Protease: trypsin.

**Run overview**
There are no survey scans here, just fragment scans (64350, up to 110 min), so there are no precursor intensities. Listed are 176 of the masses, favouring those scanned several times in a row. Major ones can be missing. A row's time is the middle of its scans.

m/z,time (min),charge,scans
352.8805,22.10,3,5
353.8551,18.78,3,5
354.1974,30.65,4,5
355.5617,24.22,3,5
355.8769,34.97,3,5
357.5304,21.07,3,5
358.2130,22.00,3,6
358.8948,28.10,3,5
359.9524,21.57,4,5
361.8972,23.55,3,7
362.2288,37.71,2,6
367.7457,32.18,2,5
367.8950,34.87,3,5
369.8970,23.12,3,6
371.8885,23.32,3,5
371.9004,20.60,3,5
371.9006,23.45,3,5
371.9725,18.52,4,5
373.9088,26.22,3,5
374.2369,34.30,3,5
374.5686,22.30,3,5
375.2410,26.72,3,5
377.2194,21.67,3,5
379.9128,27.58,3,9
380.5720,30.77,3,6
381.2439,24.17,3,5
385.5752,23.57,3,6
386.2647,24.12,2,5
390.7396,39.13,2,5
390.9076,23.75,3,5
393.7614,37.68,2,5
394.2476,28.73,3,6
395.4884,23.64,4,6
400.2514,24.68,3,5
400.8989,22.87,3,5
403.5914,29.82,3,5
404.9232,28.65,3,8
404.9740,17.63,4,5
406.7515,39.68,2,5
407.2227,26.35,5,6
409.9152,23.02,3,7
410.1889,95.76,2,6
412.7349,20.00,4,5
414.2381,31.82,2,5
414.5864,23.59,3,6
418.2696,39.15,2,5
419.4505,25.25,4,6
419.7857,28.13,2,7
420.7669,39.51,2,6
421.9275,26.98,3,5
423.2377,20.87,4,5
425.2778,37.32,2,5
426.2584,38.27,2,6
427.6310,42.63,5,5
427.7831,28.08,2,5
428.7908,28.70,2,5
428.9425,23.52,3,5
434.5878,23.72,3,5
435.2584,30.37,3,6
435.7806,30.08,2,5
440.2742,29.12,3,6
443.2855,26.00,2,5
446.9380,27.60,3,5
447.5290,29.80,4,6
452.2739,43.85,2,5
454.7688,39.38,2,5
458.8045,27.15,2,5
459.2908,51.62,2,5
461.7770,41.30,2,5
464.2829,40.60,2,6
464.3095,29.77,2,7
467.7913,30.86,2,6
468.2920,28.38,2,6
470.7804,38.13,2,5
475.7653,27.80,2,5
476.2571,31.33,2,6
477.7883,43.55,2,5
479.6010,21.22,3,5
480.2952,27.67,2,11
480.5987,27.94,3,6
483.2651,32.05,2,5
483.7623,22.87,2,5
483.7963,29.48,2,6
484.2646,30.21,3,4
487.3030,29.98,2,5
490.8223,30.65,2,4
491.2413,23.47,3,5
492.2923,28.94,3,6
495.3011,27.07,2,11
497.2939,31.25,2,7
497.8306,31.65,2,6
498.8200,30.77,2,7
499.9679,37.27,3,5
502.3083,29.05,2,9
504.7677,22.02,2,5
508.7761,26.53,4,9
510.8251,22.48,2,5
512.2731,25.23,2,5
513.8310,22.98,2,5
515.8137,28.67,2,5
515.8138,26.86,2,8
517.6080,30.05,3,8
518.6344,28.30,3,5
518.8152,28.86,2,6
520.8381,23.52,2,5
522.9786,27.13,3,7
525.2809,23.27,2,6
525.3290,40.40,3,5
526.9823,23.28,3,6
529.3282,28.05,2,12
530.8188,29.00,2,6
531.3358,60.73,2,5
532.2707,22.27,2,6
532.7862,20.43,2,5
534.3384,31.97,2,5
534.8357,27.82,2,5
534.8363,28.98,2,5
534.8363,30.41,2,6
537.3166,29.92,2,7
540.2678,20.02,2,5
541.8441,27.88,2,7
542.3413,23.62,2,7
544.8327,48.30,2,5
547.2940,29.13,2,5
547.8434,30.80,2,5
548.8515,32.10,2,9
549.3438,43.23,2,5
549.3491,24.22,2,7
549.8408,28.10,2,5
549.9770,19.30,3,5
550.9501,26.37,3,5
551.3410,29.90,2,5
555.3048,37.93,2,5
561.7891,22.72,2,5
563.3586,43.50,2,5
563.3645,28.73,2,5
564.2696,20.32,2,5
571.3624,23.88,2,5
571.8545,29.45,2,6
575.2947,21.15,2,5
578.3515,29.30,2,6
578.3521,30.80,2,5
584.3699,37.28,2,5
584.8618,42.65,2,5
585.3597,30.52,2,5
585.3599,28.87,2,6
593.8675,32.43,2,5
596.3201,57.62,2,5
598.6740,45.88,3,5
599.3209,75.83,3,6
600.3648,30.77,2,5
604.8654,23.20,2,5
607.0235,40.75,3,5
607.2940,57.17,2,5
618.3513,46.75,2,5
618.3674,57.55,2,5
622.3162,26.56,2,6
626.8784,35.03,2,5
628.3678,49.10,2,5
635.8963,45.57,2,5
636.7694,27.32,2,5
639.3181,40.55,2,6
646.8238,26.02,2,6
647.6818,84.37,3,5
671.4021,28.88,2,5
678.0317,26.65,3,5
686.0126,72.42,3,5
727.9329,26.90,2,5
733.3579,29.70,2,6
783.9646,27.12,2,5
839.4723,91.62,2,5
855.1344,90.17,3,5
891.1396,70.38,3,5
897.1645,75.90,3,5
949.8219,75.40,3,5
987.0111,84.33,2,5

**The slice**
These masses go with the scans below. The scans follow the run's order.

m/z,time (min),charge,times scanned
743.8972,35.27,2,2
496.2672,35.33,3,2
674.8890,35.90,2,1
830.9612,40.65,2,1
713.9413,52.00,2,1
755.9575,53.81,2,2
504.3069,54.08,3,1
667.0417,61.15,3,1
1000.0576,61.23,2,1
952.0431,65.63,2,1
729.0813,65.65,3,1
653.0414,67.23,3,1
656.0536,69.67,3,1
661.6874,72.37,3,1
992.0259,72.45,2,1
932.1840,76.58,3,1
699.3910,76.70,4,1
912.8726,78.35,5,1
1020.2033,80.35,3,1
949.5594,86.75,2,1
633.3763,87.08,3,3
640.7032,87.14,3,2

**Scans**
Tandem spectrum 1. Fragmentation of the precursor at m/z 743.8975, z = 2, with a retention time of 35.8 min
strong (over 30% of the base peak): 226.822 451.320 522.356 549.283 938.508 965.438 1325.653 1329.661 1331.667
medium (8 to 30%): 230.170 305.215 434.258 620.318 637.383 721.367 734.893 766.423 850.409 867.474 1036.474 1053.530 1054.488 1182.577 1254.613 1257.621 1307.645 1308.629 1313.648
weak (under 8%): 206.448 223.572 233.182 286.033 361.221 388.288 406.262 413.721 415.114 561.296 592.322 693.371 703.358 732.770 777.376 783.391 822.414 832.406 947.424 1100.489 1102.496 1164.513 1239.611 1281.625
Assignments: 305.22 [tag ion], 406.26 [a_1], 434.26 [b_1], 451.32 [y_1], 522.36 [y_2], 549.28 [b_2], 592.32 [a_3], 620.32 [b_3], 637.38 [y_3], 693.37 [a_4], 703.36 [b_4-H2O], 721.37 [b_4], 734.89 [precursor-H2O++], 766.42 [y_4], 822.41 [a_5], 832.41 [b_5-H2O], 850.41 [b_5], 867.47 [y_5], 938.51 [y_6], 947.42 [b_6-H2O], 965.44 [b_6], 1036.47 [b_7], 1053.53 [y_7]
Putative IDs: {"[TMTpro]-EDATEDAK[TMTpro]": 0.99}

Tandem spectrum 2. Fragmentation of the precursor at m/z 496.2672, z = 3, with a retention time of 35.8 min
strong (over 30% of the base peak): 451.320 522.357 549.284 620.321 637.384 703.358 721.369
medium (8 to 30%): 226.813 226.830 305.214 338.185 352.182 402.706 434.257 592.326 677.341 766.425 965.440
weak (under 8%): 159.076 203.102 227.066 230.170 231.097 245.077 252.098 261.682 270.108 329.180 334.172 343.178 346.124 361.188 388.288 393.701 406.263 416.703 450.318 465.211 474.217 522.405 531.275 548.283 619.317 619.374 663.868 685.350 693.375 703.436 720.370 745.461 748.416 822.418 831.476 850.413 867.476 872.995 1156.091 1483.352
Same neutral mass as scan 1, at another charge and at about the same time. Recurring here: scan 1's b_4, b_5, b_6, y_1, y_2, y_3, y_4 and y_5.
Assignments: 203.10 [int. TE-CO], 227.07 [int. ED-H2O], 231.10 [int. TE], 245.08 [int. ED], 261.68 [y_2++], 305.21 [tag ion], 346.12 [int. TED], 406.26 [a_1], 434.26 [b_1], 451.32 [y_1], 522.36 [y_2], 531.28 [b_2-H2O], 549.28 [b_2], 592.33 [a_3], 619.37 [y_3-H2O], 620.32 [b_3], 637.38 [y_3], 693.38 [a_4], 703.36 [b_4-H2O], 721.37 [b_4], 748.42 [y_4-H2O], 766.43 [y_4], 822.42 [a_5], 850.41 [b_5], 867.48 [y_5], 965.44 [b_6]
Putative IDs: {"[TMTpro]-EDATEDAK[TMTpro]": 0.99}

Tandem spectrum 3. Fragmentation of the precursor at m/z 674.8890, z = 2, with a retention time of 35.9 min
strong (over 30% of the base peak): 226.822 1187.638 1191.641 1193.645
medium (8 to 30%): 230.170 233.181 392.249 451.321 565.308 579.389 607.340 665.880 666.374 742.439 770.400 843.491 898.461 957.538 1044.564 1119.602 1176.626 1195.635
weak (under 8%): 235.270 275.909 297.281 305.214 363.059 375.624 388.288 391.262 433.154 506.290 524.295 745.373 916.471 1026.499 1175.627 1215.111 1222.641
Assignments: 305.21 [tag ion], 392.25 [b_1], 451.32 [y_1], 506.29 [b_2], 665.88 [precursor-H2O++], 666.37 [precursor-NH3++], 770.40 [b_4], 843.49 [y_5], 898.46 [b_6], 957.54 [y_6]
Putative IDs: {"[TMTpro]-SNYTAGK[TMTpro]": 0.50, "[TMTpro]-SNTYAGK[TMTpro]": 0.40}
These differ by one swap of neighbours.

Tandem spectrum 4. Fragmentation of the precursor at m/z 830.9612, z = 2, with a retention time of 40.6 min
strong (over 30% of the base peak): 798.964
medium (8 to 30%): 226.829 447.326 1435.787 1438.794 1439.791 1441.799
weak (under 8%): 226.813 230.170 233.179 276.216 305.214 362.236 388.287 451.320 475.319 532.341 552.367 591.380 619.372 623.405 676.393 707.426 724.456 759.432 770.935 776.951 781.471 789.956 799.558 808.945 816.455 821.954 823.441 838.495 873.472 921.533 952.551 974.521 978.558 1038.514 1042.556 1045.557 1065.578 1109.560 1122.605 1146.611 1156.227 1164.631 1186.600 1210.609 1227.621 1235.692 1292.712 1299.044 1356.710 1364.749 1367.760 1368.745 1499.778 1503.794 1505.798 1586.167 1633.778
Assignments: 305.21 [tag ion], 362.24 [b_1], 447.33 [a_2], 451.32 [y_1], 475.32 [b_2], 532.34 [b_3], 552.37 [y_2], 591.38 [a_4], 619.37 [b_4], 623.41 [y_3], 676.39 [b_5], 707.43 [y_4-NH3], 724.46 [y_4], 759.43 [b_6-CH4SO], 781.47 [y_5], 798.96 [precursor-CH4SO++], 816.46 [b_7-CH4SO], 821.95 [precursor-H2O++], 823.44 [b_6], 838.50 [y_6], 873.47 [b_8-CH4SO], 921.53 [y_7-CH4SO], 974.52 [b_9-CH4SO], 978.56 [y_8-CH4SO], 1038.51 [b_9], 1042.56 [y_8], 1045.56 [b_10-CH4SO], 1065.58 [y_9-CH4SO], 1109.56 [b_10], 1122.61 [y_10-CH4SO], 1146.61 [b_11-CH4SO], 1186.60 [y_10], 1210.61 [b_11], 1235.69 [y_11-CH4SO]
Putative IDs: {"[TMTpro]-GIGSGM[Oxidation]GGTATK[TMTpro]": 0.99}

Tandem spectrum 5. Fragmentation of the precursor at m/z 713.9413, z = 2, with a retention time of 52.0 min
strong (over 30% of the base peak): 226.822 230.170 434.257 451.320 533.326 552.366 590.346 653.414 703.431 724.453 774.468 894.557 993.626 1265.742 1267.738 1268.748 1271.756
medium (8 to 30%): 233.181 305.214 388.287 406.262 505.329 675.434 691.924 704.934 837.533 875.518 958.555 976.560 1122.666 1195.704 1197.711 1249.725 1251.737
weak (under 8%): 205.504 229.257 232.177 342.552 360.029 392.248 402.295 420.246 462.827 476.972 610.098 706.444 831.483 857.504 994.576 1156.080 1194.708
Assignments: 305.21 [tag ion], 406.26 [a_1], 434.26 [b_1], 451.32 [y_1], 505.33 [a_2], 533.33 [b_2], 552.37 [y_2], 590.35 [b_3], 653.41 [y_3], 675.43 [a_4], 703.43 [b_4], 704.93 [precursor-H2O++], 706.44 [y_4-H2O], 724.45 [y_4], 774.47 [b_5], 837.53 [y_5], 857.50 [b_6-H2O], 875.52 [b_6], 894.56 [y_6], 958.56 [b_7-H2O], 976.56 [b_7], 993.63 [y_7]
Putative IDs: {"[TMTpro]-EVGIATTK[TMTpro]": 0.99}

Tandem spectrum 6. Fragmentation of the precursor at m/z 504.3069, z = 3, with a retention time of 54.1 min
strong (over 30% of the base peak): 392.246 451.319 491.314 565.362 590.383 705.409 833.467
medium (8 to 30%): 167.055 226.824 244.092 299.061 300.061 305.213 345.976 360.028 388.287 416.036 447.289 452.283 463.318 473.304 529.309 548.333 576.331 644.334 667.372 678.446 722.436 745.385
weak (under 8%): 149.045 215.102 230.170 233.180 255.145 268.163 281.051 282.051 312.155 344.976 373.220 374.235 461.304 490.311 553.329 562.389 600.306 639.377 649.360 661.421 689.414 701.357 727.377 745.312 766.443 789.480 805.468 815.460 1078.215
Assignments: 215.10 [int. VD], 244.09 [int. DQ], 305.21 [tag ion], 392.25 [b_1], 451.32 [y_1], 463.32 [a_2], 473.30 [b_2-H2O], 491.31 [b_2], 548.33 [y_2-NH3], 562.39 [a_3], 565.36 [y_2], 590.38 [b_3], 661.42 [y_3-NH3], 678.45 [y_3], 705.41 [b_4], 789.48 [y_4-NH3], 805.47 [a_5], 815.46 [b_5-H2O], 833.47 [b_5]
Putative IDs: {"[TMTpro]-SVVDQINK[TMTpro]": 0.99}

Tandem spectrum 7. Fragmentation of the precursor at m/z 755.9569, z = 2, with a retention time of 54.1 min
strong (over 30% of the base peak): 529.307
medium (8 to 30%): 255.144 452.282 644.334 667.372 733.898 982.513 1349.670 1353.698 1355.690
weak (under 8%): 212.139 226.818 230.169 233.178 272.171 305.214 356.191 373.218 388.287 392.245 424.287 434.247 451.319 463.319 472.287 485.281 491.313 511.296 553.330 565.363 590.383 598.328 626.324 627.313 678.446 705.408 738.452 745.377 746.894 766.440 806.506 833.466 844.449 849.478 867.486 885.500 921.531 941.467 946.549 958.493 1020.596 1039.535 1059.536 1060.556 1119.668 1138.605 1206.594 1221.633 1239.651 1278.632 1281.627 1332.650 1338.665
The same neutral mass as scan 6, in a different charge state and at about the same time. Recurring here: scan 6's b_1, b_2, b_3, b_4, b_5, y_1, y_2 and y_3.
Assignments: 305.21 [tag ion], 392.25 [b_1], 451.32 [y_1], 463.32 [a_2], 491.31 [b_2], 565.36 [y_2], 590.38 [b_3], 678.45 [y_3], 705.41 [b_4], 806.51 [y_4], 833.47 [b_5], 921.53 [y_5], 946.55 [b_6], 1020.60 [y_6], 1119.67 [y_7]
Putative IDs: {"[TMTpro]-SVVDQINK[TMTpro]": 0.90}

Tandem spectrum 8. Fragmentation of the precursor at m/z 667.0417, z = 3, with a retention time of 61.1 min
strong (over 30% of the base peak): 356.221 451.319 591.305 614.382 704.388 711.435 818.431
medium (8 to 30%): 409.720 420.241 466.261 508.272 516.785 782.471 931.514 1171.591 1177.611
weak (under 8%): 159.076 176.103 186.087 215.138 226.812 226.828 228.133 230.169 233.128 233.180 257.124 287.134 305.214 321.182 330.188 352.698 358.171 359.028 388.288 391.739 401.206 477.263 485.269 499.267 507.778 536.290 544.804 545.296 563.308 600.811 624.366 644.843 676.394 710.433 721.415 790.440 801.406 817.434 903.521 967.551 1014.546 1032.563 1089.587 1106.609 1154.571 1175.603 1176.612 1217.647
Assignments: 159.08 [int. TG], 186.09 [int. GQ], 215.14 [int. LT], 228.13 [int. NL], 257.12 [int. GQA], 287.13 [int. TGQ], 305.21 [tag ion], 356.22 [y_3++], 358.17 [int. TGQA], 391.74 [y_4++], 420.24 [b_1], 451.32 [y_1], 477.26 [b_2], 563.31 [a_3], 591.31 [b_3], 614.38 [y_2], 676.39 [a_4], 704.39 [b_4], 711.44 [y_3], 782.47 [y_4], 790.44 [y_12++], 801.41 [b_5-NH3], 818.43 [b_5], 903.52 [a_6], 931.51 [b_6], 967.55 [y_6], 1014.55 [b_7-H2O], 1032.56 [b_7], 1089.59 [b_8], 1217.65 [b_9]
Putative IDs: {"[TMTpro]-DGNLNLTGQAPYK[TMTpro]": 0.99}

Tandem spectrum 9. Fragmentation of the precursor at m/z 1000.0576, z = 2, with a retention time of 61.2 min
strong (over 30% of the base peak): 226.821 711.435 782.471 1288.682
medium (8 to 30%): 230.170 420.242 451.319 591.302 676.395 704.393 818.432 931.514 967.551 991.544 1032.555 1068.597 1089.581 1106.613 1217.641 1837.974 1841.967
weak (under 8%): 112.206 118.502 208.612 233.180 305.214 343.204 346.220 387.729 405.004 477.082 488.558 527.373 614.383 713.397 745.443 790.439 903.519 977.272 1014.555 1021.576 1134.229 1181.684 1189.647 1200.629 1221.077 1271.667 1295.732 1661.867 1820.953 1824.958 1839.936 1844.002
The same neutral mass as scan 8, in a different charge state and at about the same time. The peaks in common include scan 8's b_8, b_9, y_1, y_2, y_3, y_4, y_6 and y_12++.
Assignments: 305.21 [tag ion], 420.24 [b_1], 451.32 [y_1], 591.30 [b_3], 614.38 [y_2], 676.40 [a_4], 704.39 [b_4], 711.44 [y_3], 782.47 [y_4], 790.44 [y_12++], 818.43 [b_5], 903.52 [a_6], 931.51 [b_6], 967.55 [y_6], 991.54 [precursor-NH3++], 1014.56 [b_7-H2O], 1032.56 [b_7], 1068.60 [y_7], 1089.58 [b_8], 1181.68 [y_8], 1189.65 [a_9], 1217.64 [b_9], 1288.68 [b_10], 1295.73 [y_9]
Putative IDs: {"[TMTpro]-DGNLNLTGQAPYK[TMTpro]": 0.99}

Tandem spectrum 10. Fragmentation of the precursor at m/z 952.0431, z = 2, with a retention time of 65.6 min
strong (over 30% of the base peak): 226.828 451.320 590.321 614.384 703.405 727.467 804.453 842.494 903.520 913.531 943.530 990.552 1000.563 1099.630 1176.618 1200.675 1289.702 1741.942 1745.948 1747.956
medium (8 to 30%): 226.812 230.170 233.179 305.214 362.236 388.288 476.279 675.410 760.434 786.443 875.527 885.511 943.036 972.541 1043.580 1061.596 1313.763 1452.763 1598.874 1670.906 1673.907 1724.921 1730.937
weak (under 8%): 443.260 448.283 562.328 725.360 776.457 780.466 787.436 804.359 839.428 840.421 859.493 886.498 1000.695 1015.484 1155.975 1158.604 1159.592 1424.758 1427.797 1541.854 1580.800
Assignments: 305.21 [tag ion], 362.24 [b_1], 448.28 [a_2], 451.32 [y_1], 476.28 [b_2], 562.33 [a_3], 590.32 [b_3], 614.38 [y_2], 675.41 [a_4], 703.41 [b_4], 727.47 [y_3], 776.46 [a_5], 786.44 [b_5-H2O], 804.45 [b_5], 842.49 [y_4], 875.53 [a_6], 885.51 [b_6-H2O], 886.50 [b_6-NH3], 903.52 [b_6], 913.53 [y_5], 943.04 [precursor-H2O++], 943.53 [precursor-NH3++], 972.54 [b_7-H2O], 990.55 [b_7], 1000.56 [y_6], 1043.58 [b_8-H2O], 1061.60 [b_8], 1099.63 [y_7], 1158.60 [b_9-H2O], 1159.59 [b_9-NH3], 1176.62 [b_9], 1200.68 [y_8], 1289.70 [b_10], 1313.76 [y_9], 1427.80 [y_10], 1452.76 [b_11], 1541.85 [y_11]
Putative IDs: {"[TMTpro]-GNNLTVSADLYK[TMTpro]": 0.99}

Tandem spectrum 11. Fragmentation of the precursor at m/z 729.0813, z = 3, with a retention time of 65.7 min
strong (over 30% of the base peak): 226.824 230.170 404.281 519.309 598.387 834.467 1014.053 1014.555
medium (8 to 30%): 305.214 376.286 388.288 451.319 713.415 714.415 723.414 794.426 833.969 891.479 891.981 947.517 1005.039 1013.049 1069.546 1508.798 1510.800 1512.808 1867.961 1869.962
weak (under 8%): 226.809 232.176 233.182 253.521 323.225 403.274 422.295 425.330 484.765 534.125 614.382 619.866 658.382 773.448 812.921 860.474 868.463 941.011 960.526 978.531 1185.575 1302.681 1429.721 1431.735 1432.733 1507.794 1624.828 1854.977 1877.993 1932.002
Assignments: 305.21 [tag ion], 376.29 [a_1], 404.28 [b_1], 451.32 [y_1], 519.31 [b_2], 598.39 [y_2], 619.87 [b_6++], 713.42 [y_3], 794.43 [b_9++], 833.97 [y_9++], 834.47 [y_9++ 13C], 860.47 [y_4], 891.48 [y_10++], 947.52 [y_5]
Putative IDs: {"[TMTpro]-VN[Deamidated]GK[TMTpro]TESFDFK[TMTpro]": 0.99}

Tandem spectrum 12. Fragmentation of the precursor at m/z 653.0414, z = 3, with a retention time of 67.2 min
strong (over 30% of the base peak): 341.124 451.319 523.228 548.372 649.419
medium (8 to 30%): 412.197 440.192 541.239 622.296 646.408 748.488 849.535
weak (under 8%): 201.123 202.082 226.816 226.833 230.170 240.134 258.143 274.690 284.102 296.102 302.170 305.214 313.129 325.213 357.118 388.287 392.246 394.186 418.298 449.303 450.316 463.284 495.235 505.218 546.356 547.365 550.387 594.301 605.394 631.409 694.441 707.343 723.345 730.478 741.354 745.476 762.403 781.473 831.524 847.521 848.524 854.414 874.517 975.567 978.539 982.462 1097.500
Assignments: 305.21 [tag ion], 418.30 [b_1], 451.32 [y_1], 550.39 [y_2], 646.41 [b_3], 694.44 [y_4], 745.48 [b_4], 781.47 [y_5], 874.52 [b_5], 975.57 [b_6]
Putative IDs: {"[TMTpro]-LLDVETSNSGSVK[TMTpro]": 0.90}

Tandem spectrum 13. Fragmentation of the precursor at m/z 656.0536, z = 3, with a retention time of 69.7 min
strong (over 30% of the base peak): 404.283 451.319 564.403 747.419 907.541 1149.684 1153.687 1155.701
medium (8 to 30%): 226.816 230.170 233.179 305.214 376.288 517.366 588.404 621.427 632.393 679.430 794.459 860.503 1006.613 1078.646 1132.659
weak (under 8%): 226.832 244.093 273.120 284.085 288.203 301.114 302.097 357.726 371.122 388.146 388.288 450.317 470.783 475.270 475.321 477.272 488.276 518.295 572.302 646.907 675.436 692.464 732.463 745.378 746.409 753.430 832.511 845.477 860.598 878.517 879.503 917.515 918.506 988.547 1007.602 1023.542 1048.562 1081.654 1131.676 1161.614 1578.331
Assignments: 273.12 [int. SGQ], 301.11 [int. GQD], 302.10 [int. DAD], 305.21 [tag ion], 376.29 [a_1], 388.15 [int. SGQD], 404.28 [b_1], 451.32 [y_1], 475.32 [b_2], 564.40 [y_2], 588.40 [b_3], 621.43 [y_3], 675.44 [b_4], 692.46 [y_4], 732.46 [b_5], 1161.61 [b_9]
Putative IDs: {"[TMTpro]-VAISGQDADLAGIK[TMTpro]": 0.99}

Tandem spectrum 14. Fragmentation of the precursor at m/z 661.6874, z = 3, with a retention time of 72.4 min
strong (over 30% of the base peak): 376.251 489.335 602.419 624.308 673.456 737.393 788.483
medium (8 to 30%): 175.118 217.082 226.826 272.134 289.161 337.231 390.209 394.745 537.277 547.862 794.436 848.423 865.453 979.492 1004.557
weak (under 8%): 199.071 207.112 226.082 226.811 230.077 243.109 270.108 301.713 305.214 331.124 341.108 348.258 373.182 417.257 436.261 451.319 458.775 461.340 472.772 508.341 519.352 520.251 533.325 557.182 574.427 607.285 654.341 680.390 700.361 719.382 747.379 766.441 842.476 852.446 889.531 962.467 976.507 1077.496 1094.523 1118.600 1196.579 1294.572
Assignments: 175.12 [y_1], 199.07 [int. DT-H2O], 217.08 [int. DT], 230.08 [int. DN], 243.11 [int. NQ], 272.13 [y_2-NH3], 289.16 [y_2], 305.21 [tag ion], 331.12 [int. TDN], 348.26 [a_1], 373.18 [y_3-NH3], 376.25 [b_1], 390.21 [y_3], 461.34 [a_2], 489.34 [b_2], 520.25 [y_4-NH3], 537.28 [y_4], 574.43 [a_3], 602.42 [b_3], 607.29 [y_5-NH3], 624.31 [y_5], 673.46 [b_4], 719.38 [y_6-H2O], 737.39 [y_6], 788.48 [b_5], 848.42 [y_7-NH3], 865.45 [y_7], 889.53 [b_6], 962.47 [y_8-NH3], 979.49 [y_8], 1004.56 [b_7], 1077.50 [y_9-NH3], 1094.52 [y_9], 1118.60 [b_8]
Putative IDs: {"[TMTpro]-ALLADTDNQLSFTNR": 0.99}

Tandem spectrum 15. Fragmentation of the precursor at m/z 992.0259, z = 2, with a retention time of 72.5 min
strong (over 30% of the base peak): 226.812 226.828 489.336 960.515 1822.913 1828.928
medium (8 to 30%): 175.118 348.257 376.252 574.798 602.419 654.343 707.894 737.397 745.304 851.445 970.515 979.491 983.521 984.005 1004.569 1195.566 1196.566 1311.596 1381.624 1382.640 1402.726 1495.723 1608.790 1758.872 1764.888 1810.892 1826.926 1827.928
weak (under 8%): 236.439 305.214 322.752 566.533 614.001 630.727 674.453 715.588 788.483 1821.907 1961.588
The same neutral mass as scan 14, at another charge and at about the same time. The peaks in common include scan 14's b_1, b_2, b_3, b_5, b_7, y_1, y_6 and y_8.
Assignments: 175.12 [y_1], 305.21 [tag ion], 348.26 [a_1], 376.25 [b_1], 489.34 [b_2], 602.42 [b_3], 737.40 [y_6], 788.48 [b_5], 979.49 [y_8], 983.52 [precursor-NH3++], 1004.57 [b_7], 1195.57 [y_10], 1196.57 [y_10 13C], 1381.62 [y_12]
Putative IDs: {"[TMTpro]-ALLADTDNQLSFTNR": 0.99}

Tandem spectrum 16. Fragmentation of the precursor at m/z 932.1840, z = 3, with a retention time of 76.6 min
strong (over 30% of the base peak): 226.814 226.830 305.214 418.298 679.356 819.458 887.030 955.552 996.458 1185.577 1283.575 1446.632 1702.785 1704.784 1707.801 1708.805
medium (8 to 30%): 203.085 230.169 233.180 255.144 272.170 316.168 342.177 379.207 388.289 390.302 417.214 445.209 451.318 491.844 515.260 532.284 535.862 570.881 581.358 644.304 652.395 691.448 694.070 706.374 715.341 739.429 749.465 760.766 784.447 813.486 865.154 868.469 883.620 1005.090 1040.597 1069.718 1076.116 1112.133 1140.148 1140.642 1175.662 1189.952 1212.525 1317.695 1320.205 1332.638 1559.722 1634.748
Assignments: 203.09 [b_2], 305.21 [tag ion], 316.17 [b_3], 379.21 [int. AAVH], 417.21 [a_4], 445.21 [b_4], 451.32 [y_1], 491.84 [y_3++], 570.88 [y_5++], 644.30 [b_7], 691.45 [y_7++], 715.34 [b_8], 813.49 [y_9++], 883.62 [y_2], 887.03 [y_10++], 955.55 [y_11++], 1005.09 [y_12++], 1040.60 [y_13++], 1069.72 [y_4], 1076.12 [y_14++], 1140.15 [y_16++], 1140.64 [y_16++ 13C], 1175.66 [y_17++], 1707.80 [b_17-H2O], 1708.81 [b_17-NH3]
Putative IDs: {"AMIEAGAAAVHFEDQLASVK[TMTpro]K[TMTpro]": 0.99}

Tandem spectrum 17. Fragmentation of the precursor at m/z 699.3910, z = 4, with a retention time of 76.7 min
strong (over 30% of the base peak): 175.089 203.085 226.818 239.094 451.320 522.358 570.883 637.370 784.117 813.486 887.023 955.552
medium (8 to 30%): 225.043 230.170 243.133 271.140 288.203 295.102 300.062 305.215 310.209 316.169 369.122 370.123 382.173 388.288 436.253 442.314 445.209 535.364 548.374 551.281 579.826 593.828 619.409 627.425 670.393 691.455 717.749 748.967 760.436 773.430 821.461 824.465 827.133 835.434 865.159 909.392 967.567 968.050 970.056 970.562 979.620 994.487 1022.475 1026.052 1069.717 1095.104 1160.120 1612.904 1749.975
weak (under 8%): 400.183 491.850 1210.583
The same neutral mass as scan 16, at another charge and at about the same time. The peaks in common include scan 16's y_1, y_3++, y_4, y_5++, y_7++, y_9++, y_10++ and y_11++.
Assignments: 175.09 [a_2], 203.09 [b_2], 243.13 [int. IE], 271.14 [int. AGAA], 305.22 [tag ion], 316.17 [b_3], 442.31 [y_2++], 445.21 [b_4], 451.32 [y_1], 491.85 [y_3++], 535.36 [y_4++], 570.88 [y_5++], 619.41 [int. SVK[TMTpro]], 627.43 [y_6++], 637.37 [y_11+++], 670.39 [y_12+++], 691.46 [y_7++], 717.75 [y_14+++], 748.97 [y_8++], 760.44 [y_16+++], 784.12 [y_17+++], 813.49 [y_9++], 827.13 [y_18+++], 887.02 [y_10++], 955.55 [y_11++], 1069.72 [y_4]
Putative IDs: {"AMIEAGAAAVHFEDQLASVK[TMTpro]K[TMTpro]": 0.99}

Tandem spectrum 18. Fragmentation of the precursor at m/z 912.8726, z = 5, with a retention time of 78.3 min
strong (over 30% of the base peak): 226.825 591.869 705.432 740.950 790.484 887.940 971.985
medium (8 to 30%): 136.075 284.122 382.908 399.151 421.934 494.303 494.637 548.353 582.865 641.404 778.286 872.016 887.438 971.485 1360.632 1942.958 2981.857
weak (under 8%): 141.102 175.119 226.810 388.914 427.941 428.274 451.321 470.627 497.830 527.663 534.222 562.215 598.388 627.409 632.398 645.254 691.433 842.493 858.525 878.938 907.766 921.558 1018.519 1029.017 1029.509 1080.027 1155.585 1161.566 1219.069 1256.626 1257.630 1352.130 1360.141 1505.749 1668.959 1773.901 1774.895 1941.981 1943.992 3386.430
Assignments: 136.08 [imm. Y], 175.12 [y_1], 284.12 [int. PAD], 399.15 [int. PADD], 497.83 [b_4++], 548.35 [b_5++], 562.22 [int. PADDY], 582.87 [b_6-H2O++], 591.87 [b_6++], 632.40 [b_7-H2O++], 641.40 [b_7++], 705.43 [b_8++], 740.95 [b_9++], 790.48 [b_10++], 872.02 [b_11++], 878.94 [y_16-NH3++], 887.44 [y_16++], 887.94 [y_16++ 13C], 921.56 [b_12++], 971.49 [y_18++], 971.99 [y_18++ 13C], 1018.52 [y_9], 1029.02 [y_19++], 1155.59 [y_10], 1256.63 [y_11], 1257.63 [b_30+++], 1360.14 [y_25++], 1773.90 [y_16], 1774.90 [y_16 13C], 1941.98 [y_18]
Putative IDs: {"[TMTpro]-K[TMTpro]GSITSVQAVYVPADDYTDPAPATTFTHLDATTNLDR": 0.90}

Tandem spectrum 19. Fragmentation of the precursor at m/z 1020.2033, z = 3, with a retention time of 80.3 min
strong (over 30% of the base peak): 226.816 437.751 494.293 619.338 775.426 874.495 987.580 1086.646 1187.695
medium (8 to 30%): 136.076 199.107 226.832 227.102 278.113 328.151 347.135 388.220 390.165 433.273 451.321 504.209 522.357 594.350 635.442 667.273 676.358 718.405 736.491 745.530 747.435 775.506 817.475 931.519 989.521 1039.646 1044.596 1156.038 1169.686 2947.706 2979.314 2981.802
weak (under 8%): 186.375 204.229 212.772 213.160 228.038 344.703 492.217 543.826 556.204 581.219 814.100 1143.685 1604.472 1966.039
Assignments: 451.32 [y_1], 522.36 [y_2], 619.34 [b_3], 635.44 [y_3], 718.41 [b_4], 736.49 [y_4], 817.48 [b_5], 931.52 [b_6], 1044.60 [b_7]
Putative IDs: {"[TMTpro]-GEQVVNIGSQDM[Oxidation]NDDVWLTLAK[TMTpro] at M+2": 0.55, "[TMTpro]-GEQVVNIGSQDMNDDVW[Oxidation]LTLAK[TMTpro] at M+2": 0.35}
Localization is not certain.

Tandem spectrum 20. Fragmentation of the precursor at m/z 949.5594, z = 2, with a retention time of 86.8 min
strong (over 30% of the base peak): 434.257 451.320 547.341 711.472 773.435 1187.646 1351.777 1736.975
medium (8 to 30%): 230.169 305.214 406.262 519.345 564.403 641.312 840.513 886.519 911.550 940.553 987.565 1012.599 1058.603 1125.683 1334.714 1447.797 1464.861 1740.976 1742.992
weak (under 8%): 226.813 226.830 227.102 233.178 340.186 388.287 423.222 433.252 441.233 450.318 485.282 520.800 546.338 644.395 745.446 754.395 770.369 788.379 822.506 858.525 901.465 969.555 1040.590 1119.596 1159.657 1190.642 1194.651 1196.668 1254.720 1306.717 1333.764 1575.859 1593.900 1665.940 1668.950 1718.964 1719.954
Assignments: 227.10 [int. PE], 305.21 [tag ion], 340.19 [int. LPE], 406.26 [a_1], 434.26 [b_1], 441.23 [int. PELT], 451.32 [y_1], 519.35 [a_2], 547.34 [b_2], 564.40 [y_2], 641.31 [int. PELTAE], 644.40 [b_3], 711.47 [y_3], 773.44 [b_4], 822.51 [y_4-H2O], 840.51 [y_4], 858.53 [a_5], 886.52 [b_5], 911.55 [y_5], 940.55 [precursor-H2O++], 969.56 [b_6-H2O], 987.57 [b_6], 1012.60 [y_6], 1040.59 [b_7-H2O], 1058.60 [b_7], 1125.68 [y_7], 1159.66 [a_8], 1187.65 [b_8], 1254.72 [y_8], 1306.72 [a_9], 1333.76 [y_9-H2O], 1334.71 [b_9], 1351.78 [y_9], 1447.80 [b_10], 1464.86 [y_10]
Putative IDs: {"[TMTpro]-ELPELTAEFIK[TMTpro]": 0.99}

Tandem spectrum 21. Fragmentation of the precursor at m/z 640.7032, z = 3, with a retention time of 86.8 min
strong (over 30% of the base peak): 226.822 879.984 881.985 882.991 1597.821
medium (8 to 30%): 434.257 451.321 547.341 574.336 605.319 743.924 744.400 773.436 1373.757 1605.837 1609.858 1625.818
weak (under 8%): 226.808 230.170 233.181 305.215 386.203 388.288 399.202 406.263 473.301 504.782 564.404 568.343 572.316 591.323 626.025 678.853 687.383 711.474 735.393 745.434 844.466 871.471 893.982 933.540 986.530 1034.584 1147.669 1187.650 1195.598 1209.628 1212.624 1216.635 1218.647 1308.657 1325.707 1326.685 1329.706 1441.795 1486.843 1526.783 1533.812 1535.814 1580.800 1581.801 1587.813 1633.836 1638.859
Relative to scan 20, the neutral mass is about 21.98 Da heavier. Shared peaks include scan 20's b_1, b_2, b_4, y_1, y_2 and y_3. Moved by the same mass: that scan's b_8 to 1209.63, y_5 to 933.54, y_6 to 1034.58, y_7 to 1147.67, y_9 to 1373.76.
Assignments: 305.22 [tag ion], 406.26 [a_1], 434.26 [b_1], 451.32 [y_1], 547.34 [b_2], 564.40 [y_2], 574.34 [y_7++], 687.38 [y_9++], 711.47 [y_3], 743.92 [y_10++], 773.44 [b_4], 933.54 [y_5], 1034.58 [y_6], 1147.67 [y_7], 1209.63 [b_8], 1373.76 [y_9], 1486.84 [y_10]
Putative IDs: {"[TMTpro]-ELPELTAEFIK[TMTpro] with a sodium ion in place of a proton (+21.982 Da) (unlocalised)": 0.90}

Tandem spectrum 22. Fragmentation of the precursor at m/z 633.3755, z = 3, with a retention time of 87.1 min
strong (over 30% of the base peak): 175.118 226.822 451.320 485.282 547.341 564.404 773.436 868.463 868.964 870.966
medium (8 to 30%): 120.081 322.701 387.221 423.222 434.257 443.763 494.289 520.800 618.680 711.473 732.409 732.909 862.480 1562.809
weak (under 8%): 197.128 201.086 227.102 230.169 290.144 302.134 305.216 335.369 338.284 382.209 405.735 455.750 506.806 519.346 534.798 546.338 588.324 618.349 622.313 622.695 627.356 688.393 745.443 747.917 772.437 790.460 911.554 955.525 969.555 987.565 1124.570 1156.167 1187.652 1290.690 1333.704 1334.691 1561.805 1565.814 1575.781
The same neutral mass as scan 20, in a different charge state and at about the same time. Recurring here: that scan's b_2, b_4, b_6, b_8, y_1, y_2, y_3 and y_5.
Assignments: 120.08 [imm. F], 302.13 [int. TAE], 305.22 [tag ion], 434.26 [b_1], 451.32 [y_1], 506.81 [y_6++], 519.35 [a_2], 547.34 [b_2], 564.40 [y_2], 711.47 [y_3], 745.44 [a_4], 773.44 [b_4], 911.55 [y_5], 969.56 [b_6-H2O], 987.57 [b_6], 1187.65 [b_8]
Putative IDs: {"[TMTpro]-ELPELTAEFIK[TMTpro]": 0.99}

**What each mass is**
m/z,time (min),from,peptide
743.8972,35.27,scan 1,[TMTpro]-EDATEDAK[TMTpro]
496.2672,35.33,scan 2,[TMTpro]-EDATEDAK[TMTpro]
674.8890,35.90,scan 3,[TMTpro]-SNYTAGK[TMTpro] (uncertain)
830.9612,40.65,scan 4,[TMTpro]-GIGSGM[Oxidation]GGTATK[TMTpro]
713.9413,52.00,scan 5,[TMTpro]-EVGIATTK[TMTpro]
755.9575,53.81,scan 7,[TMTpro]-SVVDQINK[TMTpro]
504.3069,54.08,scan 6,[TMTpro]-SVVDQINK[TMTpro]
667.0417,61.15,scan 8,[TMTpro]-DGNLNLTGQAPYK[TMTpro]
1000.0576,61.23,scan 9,[TMTpro]-DGNLNLTGQAPYK[TMTpro]
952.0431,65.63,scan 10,[TMTpro]-GNNLTVSADLYK[TMTpro]
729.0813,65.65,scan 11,[TMTpro]-VN[Deamidated]GK[TMTpro]TESFDFK[TMTpro]
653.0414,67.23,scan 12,[TMTpro]-LLDVETSNSGSVK[TMTpro]
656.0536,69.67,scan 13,[TMTpro]-VAISGQDADLAGIK[TMTpro]
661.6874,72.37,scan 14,[TMTpro]-ALLADTDNQLSFTNR
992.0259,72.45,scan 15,[TMTpro]-ALLADTDNQLSFTNR
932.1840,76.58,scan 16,AMIEAGAAAVHFEDQLASVK[TMTpro]K[TMTpro]
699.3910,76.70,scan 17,AMIEAGAAAVHFEDQLASVK[TMTpro]K[TMTpro]
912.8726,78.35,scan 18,[TMTpro]-K[TMTpro]GSITSVQAVYVPADDYTDPAPATTFTHLDATTNLDR
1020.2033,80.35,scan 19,[TMTpro]-GEQVVNIGSQDM[Oxidation]NDDVWLTLAK[TMTpro] at M+2 (site uncertain)
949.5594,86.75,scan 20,[TMTpro]-ELPELTAEFIK[TMTpro]
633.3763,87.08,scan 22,[TMTpro]-ELPELTAEFIK[TMTpro]
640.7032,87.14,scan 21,[TMTpro]-ELPELTAEFIK[TMTpro] + a sodium ion in place of a proton (+21.982 Da) (site open)